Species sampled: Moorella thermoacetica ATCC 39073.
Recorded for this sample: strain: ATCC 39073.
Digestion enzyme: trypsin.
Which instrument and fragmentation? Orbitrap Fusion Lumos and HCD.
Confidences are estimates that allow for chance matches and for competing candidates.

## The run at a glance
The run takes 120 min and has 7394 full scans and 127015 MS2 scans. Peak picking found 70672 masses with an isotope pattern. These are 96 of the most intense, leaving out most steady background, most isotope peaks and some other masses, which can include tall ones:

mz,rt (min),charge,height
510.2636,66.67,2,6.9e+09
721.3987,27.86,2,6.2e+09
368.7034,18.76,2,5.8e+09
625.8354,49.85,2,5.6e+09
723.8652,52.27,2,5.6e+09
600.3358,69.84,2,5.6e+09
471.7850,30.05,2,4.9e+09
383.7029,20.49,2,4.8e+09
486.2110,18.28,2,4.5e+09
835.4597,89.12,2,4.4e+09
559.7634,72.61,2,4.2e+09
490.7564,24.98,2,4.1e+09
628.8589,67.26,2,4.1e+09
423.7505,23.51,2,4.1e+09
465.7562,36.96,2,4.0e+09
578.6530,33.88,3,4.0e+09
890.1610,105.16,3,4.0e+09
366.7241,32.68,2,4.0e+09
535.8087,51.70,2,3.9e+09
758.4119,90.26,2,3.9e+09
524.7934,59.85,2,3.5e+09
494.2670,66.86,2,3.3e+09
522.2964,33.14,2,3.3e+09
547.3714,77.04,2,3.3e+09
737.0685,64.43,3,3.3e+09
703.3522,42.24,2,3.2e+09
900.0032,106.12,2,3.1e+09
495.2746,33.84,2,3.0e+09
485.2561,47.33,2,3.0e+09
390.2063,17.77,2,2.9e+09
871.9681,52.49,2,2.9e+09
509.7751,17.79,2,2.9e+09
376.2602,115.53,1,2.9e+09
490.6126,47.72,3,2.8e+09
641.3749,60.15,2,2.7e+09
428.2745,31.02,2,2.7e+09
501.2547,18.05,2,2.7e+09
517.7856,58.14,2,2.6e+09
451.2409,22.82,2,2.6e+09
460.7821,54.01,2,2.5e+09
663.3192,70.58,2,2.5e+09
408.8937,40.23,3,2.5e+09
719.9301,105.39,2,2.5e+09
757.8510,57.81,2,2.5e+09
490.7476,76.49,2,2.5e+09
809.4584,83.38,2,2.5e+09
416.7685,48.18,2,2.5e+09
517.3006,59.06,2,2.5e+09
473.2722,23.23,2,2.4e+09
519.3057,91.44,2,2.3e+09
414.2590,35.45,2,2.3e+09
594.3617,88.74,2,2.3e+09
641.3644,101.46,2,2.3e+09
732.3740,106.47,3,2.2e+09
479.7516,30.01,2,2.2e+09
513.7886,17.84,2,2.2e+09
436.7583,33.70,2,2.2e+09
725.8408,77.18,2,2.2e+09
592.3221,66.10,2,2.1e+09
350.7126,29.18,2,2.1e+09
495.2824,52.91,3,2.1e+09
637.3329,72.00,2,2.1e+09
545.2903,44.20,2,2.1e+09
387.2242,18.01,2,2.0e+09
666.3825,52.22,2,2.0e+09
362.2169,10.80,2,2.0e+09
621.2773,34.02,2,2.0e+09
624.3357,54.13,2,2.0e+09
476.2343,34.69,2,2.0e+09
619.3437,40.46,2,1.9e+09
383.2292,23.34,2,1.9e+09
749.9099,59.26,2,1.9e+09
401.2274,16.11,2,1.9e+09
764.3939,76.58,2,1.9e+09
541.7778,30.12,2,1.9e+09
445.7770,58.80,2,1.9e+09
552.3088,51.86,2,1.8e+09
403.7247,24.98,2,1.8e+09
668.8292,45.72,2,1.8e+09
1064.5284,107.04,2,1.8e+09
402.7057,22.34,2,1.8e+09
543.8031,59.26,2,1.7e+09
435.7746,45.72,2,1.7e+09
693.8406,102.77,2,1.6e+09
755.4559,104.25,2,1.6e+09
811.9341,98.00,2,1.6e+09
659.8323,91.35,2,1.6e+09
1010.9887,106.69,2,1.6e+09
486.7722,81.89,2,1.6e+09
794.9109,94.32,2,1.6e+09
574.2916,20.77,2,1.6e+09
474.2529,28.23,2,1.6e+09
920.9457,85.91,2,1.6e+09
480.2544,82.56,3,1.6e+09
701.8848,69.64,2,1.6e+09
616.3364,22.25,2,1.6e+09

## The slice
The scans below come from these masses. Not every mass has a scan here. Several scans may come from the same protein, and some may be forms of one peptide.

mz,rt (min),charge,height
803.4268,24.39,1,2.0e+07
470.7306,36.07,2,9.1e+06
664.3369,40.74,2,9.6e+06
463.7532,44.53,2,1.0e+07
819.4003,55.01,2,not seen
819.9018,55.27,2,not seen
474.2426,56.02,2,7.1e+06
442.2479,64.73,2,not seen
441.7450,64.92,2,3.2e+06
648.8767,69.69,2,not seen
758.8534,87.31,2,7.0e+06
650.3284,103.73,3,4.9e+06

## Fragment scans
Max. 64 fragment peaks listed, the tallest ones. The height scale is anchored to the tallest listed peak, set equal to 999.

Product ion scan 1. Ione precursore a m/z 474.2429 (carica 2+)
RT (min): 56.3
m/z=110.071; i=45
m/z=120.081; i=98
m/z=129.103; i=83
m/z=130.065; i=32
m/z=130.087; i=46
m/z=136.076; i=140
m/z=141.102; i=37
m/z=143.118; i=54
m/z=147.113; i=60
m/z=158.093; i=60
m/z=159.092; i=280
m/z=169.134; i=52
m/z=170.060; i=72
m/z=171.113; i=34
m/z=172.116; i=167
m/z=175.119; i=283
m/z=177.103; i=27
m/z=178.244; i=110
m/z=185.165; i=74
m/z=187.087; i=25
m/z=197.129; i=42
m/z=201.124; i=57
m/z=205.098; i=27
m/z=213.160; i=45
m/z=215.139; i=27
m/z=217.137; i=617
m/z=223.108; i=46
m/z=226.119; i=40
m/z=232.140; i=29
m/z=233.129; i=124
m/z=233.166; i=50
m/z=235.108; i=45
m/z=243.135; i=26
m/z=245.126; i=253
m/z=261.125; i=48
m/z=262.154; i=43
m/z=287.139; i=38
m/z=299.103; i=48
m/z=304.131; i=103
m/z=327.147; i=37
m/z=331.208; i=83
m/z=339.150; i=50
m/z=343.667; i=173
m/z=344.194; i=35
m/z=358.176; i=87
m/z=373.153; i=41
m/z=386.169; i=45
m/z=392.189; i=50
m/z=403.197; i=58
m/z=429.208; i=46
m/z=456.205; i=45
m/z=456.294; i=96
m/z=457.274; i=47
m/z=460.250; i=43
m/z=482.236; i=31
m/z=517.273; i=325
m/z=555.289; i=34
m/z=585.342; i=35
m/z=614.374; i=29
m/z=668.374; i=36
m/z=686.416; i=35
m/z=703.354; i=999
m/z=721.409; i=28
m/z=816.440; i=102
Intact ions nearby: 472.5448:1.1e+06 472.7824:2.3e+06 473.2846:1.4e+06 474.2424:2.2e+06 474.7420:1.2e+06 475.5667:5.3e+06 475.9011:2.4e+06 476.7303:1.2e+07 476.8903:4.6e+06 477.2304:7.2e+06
Likeliest peptide: MIWGEVGR - high, 99%
From: Mannonate dehydratase (uxuA, Q2RLC8)
Peak identities:
  158.093 y1-NH3
  159.092 Imm-W
  175.119 y1
  217.137 a2
  232.140 y2
  331.208 y3
  343.667 y6-NH3²⁺
  373.153 internal WGE
  460.250 y4
  517.273 y5
  703.354 y6
  816.440 y7

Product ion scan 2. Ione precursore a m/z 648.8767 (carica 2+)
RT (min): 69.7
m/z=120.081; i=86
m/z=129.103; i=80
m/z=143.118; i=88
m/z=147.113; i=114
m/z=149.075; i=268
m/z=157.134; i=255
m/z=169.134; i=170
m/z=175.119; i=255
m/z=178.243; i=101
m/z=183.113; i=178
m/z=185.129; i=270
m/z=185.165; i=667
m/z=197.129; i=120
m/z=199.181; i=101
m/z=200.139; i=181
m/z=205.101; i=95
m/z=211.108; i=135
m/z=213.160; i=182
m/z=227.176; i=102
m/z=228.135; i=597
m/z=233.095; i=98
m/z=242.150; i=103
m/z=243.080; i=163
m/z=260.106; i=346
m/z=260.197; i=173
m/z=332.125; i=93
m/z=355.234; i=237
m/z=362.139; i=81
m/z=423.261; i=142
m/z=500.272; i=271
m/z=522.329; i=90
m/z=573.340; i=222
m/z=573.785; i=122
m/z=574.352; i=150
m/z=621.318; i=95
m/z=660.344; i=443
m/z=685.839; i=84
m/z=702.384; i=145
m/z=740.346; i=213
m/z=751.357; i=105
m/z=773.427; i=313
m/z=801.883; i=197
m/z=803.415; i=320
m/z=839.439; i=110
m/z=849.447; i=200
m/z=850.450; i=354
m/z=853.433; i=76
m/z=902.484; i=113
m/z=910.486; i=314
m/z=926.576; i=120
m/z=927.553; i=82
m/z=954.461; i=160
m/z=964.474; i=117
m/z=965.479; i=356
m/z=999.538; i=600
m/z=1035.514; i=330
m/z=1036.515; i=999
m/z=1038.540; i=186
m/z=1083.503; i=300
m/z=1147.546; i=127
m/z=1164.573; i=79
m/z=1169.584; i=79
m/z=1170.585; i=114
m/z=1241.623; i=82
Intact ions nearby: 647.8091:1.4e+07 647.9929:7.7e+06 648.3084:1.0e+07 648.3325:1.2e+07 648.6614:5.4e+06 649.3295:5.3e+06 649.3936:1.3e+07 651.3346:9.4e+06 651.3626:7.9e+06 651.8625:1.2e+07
Likeliest peptide: AIIPVAEEVDIK - high, 99%
From: Mannonate dehydratase (uxuA, Q2RLC8)
Peak identities:
  129.103 y1-H2O
  147.113 y1
  157.134 a2
  185.129 b2
  260.197 y2
  500.272 y9²⁺
  803.415 y7
  902.484 y8
  999.538 y9
Likely co-fragmented peptide: MQADFEGVLER (2+, m/z 647.81): y1 175.119, b2 260.106, y5 573.340, y6 702.384, y7 849.447, y8 964.474, y9 1035.514

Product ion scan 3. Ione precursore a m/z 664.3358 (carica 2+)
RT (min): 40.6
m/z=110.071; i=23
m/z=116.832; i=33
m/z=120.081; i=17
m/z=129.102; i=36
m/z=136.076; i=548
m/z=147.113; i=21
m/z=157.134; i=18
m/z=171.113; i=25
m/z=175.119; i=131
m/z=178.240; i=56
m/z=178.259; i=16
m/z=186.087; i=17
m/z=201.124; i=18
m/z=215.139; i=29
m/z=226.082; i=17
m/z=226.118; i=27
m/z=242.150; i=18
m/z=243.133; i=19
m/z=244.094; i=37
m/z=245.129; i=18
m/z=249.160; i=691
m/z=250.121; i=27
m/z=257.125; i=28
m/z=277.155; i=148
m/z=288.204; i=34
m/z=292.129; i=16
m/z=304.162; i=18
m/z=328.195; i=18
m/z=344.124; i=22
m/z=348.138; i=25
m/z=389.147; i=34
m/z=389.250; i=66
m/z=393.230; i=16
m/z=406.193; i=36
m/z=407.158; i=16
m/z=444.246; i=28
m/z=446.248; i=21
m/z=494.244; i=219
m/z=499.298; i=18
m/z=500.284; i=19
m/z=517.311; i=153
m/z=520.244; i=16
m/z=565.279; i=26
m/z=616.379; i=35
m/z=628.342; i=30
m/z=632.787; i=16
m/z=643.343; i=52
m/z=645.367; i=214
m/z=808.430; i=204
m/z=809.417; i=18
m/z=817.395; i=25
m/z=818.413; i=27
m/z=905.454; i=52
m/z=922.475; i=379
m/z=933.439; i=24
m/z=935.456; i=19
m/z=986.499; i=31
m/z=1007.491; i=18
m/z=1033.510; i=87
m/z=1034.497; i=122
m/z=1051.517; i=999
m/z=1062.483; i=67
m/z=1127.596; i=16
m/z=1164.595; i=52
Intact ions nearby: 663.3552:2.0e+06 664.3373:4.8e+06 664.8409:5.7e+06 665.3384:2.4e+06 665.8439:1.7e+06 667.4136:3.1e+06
Likeliest peptide: YIENYQQTLR - high, 99%
From: Mannonate dehydratase (uxuA, Q2RLC8)
Peak identities:
  136.076 Imm-Y
  175.119 y1
  215.139 internal TL
  226.082 internal EN-H2O
  243.133 internal IE
  244.094 internal EN
  249.160 a2
  257.125 internal QQ
  277.155 b2
  288.204 y2
  292.129 internal YQ
  389.147 internal ENY-H2O
  389.250 y3
  406.193 b3
  407.158 internal ENY
  499.298 y4-H2O
  500.284 y4-NH3
  517.311 y4
  520.244 b4
  628.342 y5-NH3
  645.367 y5
  808.430 y6
  905.454 y7-NH3
  922.475 y7
  1033.510 y8-H2O
  1034.497 y8-NH3
  1051.517 y8
  1164.595 y9

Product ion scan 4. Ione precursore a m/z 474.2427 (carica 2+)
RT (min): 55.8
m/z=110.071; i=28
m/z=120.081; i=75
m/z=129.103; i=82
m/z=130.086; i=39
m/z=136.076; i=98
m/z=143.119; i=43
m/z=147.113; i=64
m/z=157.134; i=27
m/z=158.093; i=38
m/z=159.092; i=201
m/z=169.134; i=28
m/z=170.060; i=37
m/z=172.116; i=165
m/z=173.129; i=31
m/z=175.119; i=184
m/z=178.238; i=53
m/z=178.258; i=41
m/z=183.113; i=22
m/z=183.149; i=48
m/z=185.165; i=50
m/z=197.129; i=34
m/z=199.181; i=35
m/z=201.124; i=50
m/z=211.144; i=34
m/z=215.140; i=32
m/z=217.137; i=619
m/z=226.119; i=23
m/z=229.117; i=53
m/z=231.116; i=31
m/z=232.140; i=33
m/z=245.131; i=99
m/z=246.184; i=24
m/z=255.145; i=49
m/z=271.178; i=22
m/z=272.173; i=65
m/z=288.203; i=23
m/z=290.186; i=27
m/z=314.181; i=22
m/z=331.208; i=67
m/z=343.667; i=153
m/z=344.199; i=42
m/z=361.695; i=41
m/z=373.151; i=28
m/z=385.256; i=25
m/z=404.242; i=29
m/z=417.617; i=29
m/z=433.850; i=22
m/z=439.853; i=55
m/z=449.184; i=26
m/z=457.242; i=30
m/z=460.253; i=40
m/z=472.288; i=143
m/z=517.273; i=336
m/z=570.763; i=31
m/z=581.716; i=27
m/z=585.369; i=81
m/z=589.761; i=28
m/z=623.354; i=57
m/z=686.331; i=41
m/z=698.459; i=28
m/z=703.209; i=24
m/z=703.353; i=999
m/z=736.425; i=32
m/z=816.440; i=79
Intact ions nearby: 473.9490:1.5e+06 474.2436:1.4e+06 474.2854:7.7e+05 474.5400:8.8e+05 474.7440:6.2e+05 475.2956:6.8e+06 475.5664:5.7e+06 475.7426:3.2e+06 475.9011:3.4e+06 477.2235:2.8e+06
Same precursor as scan 1. Recurring here: that scan's y1, y2, y3, y4, y5, y6 and y7.
Likeliest peptide: MIWGEVGR - high, 99%
From: Mannonate dehydratase (uxuA, Q2RLC8)
Peak identities:
  158.093 y1-NH3
  159.092 Imm-W
  175.119 y1
  201.124 internal EV-CO
  217.137 a2
  229.117 internal EV
  232.140 y2
  245.131 b2
  314.181 y3-NH3
  331.208 y3
  343.667 y6-NH3²⁺
  373.151 internal WGE
  460.253 y4
  517.273 y5
  686.331 y6-NH3
  703.353 y6
  816.440 y7

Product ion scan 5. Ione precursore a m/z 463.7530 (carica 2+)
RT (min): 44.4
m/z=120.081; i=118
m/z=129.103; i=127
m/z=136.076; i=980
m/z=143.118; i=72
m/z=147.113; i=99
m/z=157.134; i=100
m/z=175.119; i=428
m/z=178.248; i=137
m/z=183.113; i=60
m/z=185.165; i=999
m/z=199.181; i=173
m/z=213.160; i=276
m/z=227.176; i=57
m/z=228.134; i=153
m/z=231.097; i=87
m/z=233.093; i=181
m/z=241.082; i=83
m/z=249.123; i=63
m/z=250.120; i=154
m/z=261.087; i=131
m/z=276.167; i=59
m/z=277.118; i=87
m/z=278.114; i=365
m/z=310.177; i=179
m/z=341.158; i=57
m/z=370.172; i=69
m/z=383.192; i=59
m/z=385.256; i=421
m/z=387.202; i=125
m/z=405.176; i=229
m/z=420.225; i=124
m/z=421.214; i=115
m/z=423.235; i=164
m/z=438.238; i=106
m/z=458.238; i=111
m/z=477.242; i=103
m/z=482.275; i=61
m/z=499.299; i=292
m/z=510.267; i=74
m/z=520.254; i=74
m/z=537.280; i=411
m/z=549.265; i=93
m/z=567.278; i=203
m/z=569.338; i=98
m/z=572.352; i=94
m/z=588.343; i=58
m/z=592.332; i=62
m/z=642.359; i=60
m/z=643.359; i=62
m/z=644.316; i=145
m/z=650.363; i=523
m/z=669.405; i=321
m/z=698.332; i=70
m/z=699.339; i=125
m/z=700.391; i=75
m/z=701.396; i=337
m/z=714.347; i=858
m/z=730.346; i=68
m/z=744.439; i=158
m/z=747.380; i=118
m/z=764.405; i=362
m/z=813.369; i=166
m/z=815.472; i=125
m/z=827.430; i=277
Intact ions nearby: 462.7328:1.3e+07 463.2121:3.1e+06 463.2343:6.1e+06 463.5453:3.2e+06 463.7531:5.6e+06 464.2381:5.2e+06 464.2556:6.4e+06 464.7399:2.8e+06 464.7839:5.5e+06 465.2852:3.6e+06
Likeliest peptide: VLFEQYK - high, 99%
From: Mannonate dehydratase (uxuA, Q2RLC8)
Peak identities:
  120.081 Imm-F
  129.103 y1-H2O
  136.076 Imm-Y
  147.113 y1
  185.165 a2
  213.160 b2
  310.177 y2
  405.176 internal FEQ
  420.225 y3-H2O
  438.238 y3
  549.265 y4-H2O
  567.278 y4
  714.347 y5
  827.430 y6
Likely co-fragmented peptide: YNINFTR (2+, m/z 464.24): y1 175.119, y2 276.167, b2 278.114, y3 423.235, y4 537.280, y5 650.363, y6 764.405

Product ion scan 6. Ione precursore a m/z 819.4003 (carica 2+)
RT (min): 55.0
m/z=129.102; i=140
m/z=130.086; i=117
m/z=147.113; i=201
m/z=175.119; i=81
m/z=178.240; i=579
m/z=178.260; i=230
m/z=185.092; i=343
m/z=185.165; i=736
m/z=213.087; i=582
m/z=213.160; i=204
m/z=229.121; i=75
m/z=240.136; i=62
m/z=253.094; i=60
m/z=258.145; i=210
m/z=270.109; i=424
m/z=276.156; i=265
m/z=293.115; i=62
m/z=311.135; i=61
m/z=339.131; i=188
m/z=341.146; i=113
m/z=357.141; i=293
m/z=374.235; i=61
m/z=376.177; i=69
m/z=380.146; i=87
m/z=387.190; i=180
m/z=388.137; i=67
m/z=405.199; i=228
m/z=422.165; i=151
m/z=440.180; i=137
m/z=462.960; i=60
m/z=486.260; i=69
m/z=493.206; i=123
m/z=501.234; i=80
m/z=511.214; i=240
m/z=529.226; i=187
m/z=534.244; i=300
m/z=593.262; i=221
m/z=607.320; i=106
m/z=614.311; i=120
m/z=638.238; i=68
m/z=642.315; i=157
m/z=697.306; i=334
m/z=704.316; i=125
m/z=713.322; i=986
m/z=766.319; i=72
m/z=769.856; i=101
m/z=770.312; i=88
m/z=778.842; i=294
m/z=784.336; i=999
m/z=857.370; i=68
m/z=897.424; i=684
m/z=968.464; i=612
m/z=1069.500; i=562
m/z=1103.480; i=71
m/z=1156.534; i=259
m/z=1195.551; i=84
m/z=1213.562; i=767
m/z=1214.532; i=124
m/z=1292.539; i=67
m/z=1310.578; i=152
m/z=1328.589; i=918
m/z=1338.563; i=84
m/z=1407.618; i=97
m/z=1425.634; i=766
Likeliest peptide: VLPDGSTALSYEEEK - high, 99%
From: Mannonate dehydratase (uxuA, Q2RLC8)
Peak identities:
  129.102 y1-H2O
  130.086 y1-NH3
  147.113 y1
  185.092 internal PD-CO
  185.165 a2
  213.087 internal PD
  213.160 b2
  258.145 y2-H2O
  270.109 internal PDG
  276.156 y2
  293.115 internal YE
  357.141 internal PDGS
  380.146 internal SYE
  387.190 y3-H2O
  388.137 internal EEE
  405.199 y3
  529.226 internal PDGSTA
  534.244 y4
  697.306 y5
  704.316 y13-H2O²⁺
  713.322 y13²⁺
  766.319 y6-H2O
  769.856 y14²⁺
  784.336 y6
  897.424 y7
  968.464 y8
  1069.500 y9
  1156.534 y10
  1195.551 y11-H2O
  1213.562 y11
  1310.578 y12-H2O
  1328.589 y12
  1407.618 y13-H2O
  1425.634 y13

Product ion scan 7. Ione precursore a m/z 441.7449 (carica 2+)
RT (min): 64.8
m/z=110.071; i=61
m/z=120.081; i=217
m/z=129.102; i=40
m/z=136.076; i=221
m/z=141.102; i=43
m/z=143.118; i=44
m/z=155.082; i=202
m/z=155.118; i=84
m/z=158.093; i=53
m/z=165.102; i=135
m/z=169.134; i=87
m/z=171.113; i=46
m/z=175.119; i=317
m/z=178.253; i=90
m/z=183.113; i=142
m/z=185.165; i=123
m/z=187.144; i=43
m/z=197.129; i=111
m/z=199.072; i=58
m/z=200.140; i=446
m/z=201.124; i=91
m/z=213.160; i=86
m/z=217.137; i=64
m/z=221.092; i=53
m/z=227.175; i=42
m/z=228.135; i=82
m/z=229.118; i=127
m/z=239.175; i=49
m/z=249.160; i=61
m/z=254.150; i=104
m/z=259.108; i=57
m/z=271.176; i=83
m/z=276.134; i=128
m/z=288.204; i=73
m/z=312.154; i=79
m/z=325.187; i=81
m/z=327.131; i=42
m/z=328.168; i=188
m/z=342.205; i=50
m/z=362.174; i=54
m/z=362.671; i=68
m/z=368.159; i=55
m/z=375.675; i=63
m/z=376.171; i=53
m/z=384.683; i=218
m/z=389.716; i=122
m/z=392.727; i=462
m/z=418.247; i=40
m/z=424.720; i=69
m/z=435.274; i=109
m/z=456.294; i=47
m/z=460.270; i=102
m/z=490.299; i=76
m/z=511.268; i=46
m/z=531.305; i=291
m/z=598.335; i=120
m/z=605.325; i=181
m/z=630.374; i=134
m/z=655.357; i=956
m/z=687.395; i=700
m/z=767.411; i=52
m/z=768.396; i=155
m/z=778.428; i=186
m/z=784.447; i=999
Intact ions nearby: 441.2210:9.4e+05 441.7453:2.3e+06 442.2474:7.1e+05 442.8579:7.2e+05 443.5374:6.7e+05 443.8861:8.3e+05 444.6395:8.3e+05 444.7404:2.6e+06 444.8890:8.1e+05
Likeliest peptide: NLGYFLR - high, 99%
From: Mannonate dehydratase (uxuA, Q2RLC8)
Peak identities:
  120.081 Imm-F
  136.076 Imm-Y
  158.093 y1-NH3
  175.119 y1
  200.140 a2
  228.135 b2
  271.176 y2-NH3
  288.204 y2
  368.159 internal GYF
  418.247 y3-NH3
  435.274 y3
  598.335 y4
  655.357 y5

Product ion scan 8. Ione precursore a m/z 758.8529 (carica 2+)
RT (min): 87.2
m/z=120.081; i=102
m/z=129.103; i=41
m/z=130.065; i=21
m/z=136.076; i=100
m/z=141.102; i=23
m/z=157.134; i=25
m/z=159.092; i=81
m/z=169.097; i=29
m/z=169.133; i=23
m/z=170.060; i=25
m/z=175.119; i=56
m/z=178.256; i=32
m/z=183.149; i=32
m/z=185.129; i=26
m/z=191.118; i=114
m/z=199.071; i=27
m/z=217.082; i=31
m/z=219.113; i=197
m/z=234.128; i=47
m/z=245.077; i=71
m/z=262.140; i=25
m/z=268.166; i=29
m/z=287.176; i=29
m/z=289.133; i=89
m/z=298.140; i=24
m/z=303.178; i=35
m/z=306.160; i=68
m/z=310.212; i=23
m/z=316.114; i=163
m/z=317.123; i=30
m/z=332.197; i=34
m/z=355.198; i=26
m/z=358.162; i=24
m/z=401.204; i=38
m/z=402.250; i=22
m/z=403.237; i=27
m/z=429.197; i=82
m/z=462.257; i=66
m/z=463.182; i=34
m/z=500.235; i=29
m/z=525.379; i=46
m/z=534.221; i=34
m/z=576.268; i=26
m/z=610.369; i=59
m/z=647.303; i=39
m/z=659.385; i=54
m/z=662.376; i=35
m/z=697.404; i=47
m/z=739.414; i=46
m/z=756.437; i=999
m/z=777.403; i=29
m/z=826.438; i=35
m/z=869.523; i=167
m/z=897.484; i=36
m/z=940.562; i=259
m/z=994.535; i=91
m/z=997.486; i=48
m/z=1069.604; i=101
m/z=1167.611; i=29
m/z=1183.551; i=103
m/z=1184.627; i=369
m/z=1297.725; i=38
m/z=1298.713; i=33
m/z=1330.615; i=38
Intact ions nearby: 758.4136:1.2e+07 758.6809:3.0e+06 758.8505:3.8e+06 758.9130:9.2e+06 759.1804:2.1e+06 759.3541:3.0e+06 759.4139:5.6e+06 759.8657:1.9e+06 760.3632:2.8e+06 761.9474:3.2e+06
Likeliest peptide: WFGEGYDSISLDK - fairly high, 90%
From: Mannonate dehydratase (uxuA, Q2RLC8)
Peak identities:
  120.081 Imm-F
  129.103 y1-H2O
  136.076 Imm-Y
  159.092 Imm-W
  262.140 y2
  306.160 a2
  462.257 y4
  662.376 y6
  777.403 y7
  997.486 y9
  1183.551 y11
  1330.615 y12
Likely co-fragmented peptide: FAIDEALPGSLVAGR (2+, m/z 758.41): y1 175.119, b2 219.113, y3 303.178, b3 332.197, y4 402.250, b5 576.268, b6 647.303, y7 659.385, y8 756.437, y9 869.523, y10 940.562, y11 1069.604, y12 1184.627

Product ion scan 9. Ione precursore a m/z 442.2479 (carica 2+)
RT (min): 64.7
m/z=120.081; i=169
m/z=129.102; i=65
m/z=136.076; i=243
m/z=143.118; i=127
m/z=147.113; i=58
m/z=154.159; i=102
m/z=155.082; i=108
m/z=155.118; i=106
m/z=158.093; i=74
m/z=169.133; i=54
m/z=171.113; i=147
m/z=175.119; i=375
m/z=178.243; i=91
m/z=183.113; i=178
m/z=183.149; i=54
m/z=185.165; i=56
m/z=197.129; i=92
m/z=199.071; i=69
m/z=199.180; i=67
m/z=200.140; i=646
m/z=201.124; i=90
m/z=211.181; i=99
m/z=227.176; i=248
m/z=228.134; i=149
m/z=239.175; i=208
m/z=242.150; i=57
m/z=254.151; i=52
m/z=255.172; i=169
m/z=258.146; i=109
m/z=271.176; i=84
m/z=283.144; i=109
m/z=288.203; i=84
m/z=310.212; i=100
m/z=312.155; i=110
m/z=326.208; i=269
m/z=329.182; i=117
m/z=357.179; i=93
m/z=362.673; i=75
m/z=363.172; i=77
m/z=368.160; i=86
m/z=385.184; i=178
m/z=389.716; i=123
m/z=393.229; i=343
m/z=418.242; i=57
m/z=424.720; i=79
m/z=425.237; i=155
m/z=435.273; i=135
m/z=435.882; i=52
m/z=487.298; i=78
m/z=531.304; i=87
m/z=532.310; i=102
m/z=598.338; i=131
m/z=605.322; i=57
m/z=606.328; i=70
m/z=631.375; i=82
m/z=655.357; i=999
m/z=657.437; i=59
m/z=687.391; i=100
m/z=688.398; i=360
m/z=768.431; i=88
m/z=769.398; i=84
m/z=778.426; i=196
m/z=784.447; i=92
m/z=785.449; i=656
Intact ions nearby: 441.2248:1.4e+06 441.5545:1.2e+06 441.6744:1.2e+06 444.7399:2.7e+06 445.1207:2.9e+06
Likeliest peptide: NLGYFLR picked at isotope +1 - high, 99%
From: Mannonate dehydratase (uxuA, Q2RLC8)
Peak identities:
  120.081 Imm-F
  136.076 Imm-Y
  158.093 y1-NH3
  175.119 y1
  200.140 a2
  228.134 b2
  271.176 y2-NH3
  288.203 y2
  368.160 internal GYF
  418.242 y3-NH3
  435.273 y3
  598.338 y4
  655.357 y5

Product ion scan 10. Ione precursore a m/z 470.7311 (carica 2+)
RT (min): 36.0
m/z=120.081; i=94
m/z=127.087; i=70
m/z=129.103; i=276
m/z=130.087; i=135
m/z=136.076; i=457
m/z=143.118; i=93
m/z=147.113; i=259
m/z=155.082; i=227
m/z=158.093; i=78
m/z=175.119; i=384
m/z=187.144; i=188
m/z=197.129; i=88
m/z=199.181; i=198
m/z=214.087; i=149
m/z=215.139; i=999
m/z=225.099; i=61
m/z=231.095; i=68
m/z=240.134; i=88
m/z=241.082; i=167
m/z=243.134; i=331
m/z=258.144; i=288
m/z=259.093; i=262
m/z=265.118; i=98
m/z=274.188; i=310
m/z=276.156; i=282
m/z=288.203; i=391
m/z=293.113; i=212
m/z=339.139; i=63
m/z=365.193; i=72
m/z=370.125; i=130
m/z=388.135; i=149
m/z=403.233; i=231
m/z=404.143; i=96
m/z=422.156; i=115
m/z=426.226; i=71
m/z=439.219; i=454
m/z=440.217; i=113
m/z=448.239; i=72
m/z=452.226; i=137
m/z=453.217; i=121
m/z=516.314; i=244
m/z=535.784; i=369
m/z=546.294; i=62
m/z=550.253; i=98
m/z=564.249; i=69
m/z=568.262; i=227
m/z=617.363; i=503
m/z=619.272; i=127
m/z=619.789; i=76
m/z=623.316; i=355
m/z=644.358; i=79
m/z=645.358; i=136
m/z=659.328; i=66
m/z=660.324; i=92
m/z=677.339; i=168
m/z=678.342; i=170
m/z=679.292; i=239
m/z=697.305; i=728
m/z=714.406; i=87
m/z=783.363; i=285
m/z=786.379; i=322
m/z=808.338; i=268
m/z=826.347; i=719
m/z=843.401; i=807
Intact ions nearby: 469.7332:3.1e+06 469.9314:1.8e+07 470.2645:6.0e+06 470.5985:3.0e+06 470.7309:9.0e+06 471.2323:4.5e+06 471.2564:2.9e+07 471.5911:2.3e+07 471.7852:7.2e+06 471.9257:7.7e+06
Likeliest peptide: PGYGLYDR - high, 99%
From: Mannonate dehydratase (uxuA, Q2RLC8)
Peak identities:
  127.087 a2
  136.076 Imm-Y
  155.082 b2
  158.093 y1-NH3
  175.119 y1
  623.316 y5
  786.379 y6
  843.401 y7

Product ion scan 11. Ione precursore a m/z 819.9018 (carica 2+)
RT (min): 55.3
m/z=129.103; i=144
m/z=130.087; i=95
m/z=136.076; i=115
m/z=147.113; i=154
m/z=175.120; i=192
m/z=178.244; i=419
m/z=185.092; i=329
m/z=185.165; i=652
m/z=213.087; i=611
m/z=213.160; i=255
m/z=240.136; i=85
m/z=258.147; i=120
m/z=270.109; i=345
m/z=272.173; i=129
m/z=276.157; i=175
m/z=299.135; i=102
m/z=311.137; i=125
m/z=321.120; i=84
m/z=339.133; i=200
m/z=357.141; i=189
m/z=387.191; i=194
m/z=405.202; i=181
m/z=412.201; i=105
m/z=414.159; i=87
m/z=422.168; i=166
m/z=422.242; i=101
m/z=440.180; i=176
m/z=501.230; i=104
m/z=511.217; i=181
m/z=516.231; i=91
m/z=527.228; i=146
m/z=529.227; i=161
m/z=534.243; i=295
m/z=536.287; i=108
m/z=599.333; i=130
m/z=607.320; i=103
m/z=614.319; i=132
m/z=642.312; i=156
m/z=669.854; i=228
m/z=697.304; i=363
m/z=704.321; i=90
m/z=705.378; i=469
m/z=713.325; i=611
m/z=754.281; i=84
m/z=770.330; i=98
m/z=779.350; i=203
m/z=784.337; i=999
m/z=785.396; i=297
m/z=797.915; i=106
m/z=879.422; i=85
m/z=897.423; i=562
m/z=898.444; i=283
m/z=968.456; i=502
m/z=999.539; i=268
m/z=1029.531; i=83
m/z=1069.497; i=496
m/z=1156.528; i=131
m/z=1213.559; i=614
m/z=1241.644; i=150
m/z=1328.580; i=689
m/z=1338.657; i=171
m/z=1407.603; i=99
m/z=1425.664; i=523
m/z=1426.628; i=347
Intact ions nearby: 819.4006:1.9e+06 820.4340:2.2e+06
Likeliest peptide: VLPDGSTALSYEEEK picked at isotope +1 - high, 99%
From: Mannonate dehydratase (uxuA, Q2RLC8)
Peak identities:
  129.103 y1-H2O
  130.087 y1-NH3
  136.076 Imm-Y
  147.113 y1
  185.092 internal PD-CO
  185.165 a2
  213.087 internal PD
  213.160 b2
  258.147 y2-H2O
  270.109 internal PDG
  276.157 y2
  357.141 internal PDGS
  387.191 y3-H2O
  405.202 y3
  516.231 y4-H2O
  529.227 internal PDGSTA
  534.243 y4
  697.304 y5
  704.321 y13-H2O²⁺
  713.325 y13²⁺
  784.337 y6
  879.422 y7-H2O
  897.423 y7
  968.456 y8
  1069.497 y9
  1156.528 y10
  1213.559 y11
  1328.580 y12
  1425.664 y13

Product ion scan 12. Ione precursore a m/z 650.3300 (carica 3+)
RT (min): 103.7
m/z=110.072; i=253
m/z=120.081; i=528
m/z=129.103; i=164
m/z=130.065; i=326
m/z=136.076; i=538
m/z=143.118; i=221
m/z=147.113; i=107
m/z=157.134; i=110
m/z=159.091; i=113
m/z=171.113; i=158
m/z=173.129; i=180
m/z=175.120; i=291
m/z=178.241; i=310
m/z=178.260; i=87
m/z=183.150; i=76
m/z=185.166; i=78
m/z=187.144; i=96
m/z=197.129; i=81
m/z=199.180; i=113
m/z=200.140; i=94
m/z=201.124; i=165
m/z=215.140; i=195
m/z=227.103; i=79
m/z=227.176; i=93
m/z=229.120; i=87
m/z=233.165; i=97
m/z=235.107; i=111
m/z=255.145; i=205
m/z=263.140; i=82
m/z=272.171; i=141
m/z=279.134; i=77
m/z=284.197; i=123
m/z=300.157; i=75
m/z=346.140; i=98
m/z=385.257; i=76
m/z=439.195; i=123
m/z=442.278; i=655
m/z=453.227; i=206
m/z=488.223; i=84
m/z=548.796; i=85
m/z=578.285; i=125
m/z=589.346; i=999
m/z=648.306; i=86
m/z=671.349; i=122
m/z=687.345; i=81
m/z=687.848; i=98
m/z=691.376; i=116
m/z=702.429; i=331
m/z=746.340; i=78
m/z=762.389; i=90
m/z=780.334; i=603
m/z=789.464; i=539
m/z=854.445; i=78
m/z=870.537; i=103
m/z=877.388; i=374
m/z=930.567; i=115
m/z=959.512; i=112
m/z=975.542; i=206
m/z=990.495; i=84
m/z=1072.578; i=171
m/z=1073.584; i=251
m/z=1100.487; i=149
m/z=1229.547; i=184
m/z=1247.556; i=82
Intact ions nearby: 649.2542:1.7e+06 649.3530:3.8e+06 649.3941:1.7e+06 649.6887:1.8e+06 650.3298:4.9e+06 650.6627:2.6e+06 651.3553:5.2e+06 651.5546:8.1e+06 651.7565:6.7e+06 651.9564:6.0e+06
Likeliest peptide: MAIHPDDPPWSIFGLPR - high, 99%
From: Mannonate dehydratase (uxuA, Q2RLC8)
Peak identities:
  110.072 Imm-H
  120.081 Imm-F
  143.118 internal GL-CO
  159.091 Imm-W
  171.113 internal GL
  173.129 internal SI-CO
  175.120 y1
  201.124 internal SI
  255.145 y2-NH3
  272.171 y2
  385.257 y3
  439.195 b8²⁺
  442.278 y4
  453.227 b4
  589.346 y5
  702.429 y6
  780.334 b7
  789.464 y7
  877.388 b8
  975.542 y8
  1229.547 b11-H2O
  1247.556 b11

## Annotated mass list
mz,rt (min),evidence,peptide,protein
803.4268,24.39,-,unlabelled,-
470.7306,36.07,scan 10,PGYGLYDR,uxuA
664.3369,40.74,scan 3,YIENYQQTLR,uxuA
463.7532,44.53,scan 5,VLFEQYK,uxuA
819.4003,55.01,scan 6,VLPDGSTALSYEEEK,uxuA
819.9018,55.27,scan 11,VLPDGSTALSYEEEK picked at isotope +1,uxuA
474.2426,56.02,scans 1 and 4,MIWGEVGR,uxuA
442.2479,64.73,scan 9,NLGYFLR picked at isotope +1,uxuA
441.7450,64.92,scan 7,NLGYFLR,uxuA
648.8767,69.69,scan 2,AIIPVAEEVDIK,uxuA
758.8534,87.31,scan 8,WFGEGYDSISLDK,uxuA
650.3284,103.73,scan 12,MAIHPDDPPWSIFGLPR,uxuA

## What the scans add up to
- Scans 1, 2, 3, 4, 5, 6, 7, 8, 9, 10, 11 and 12: 9 peptides of Mannonate dehydratase (uxuA, Q2RLC8). These scans cover residues 7-19, 83-92, 120-134, 169-175, 185-220 and 323-338 of its 359 residues.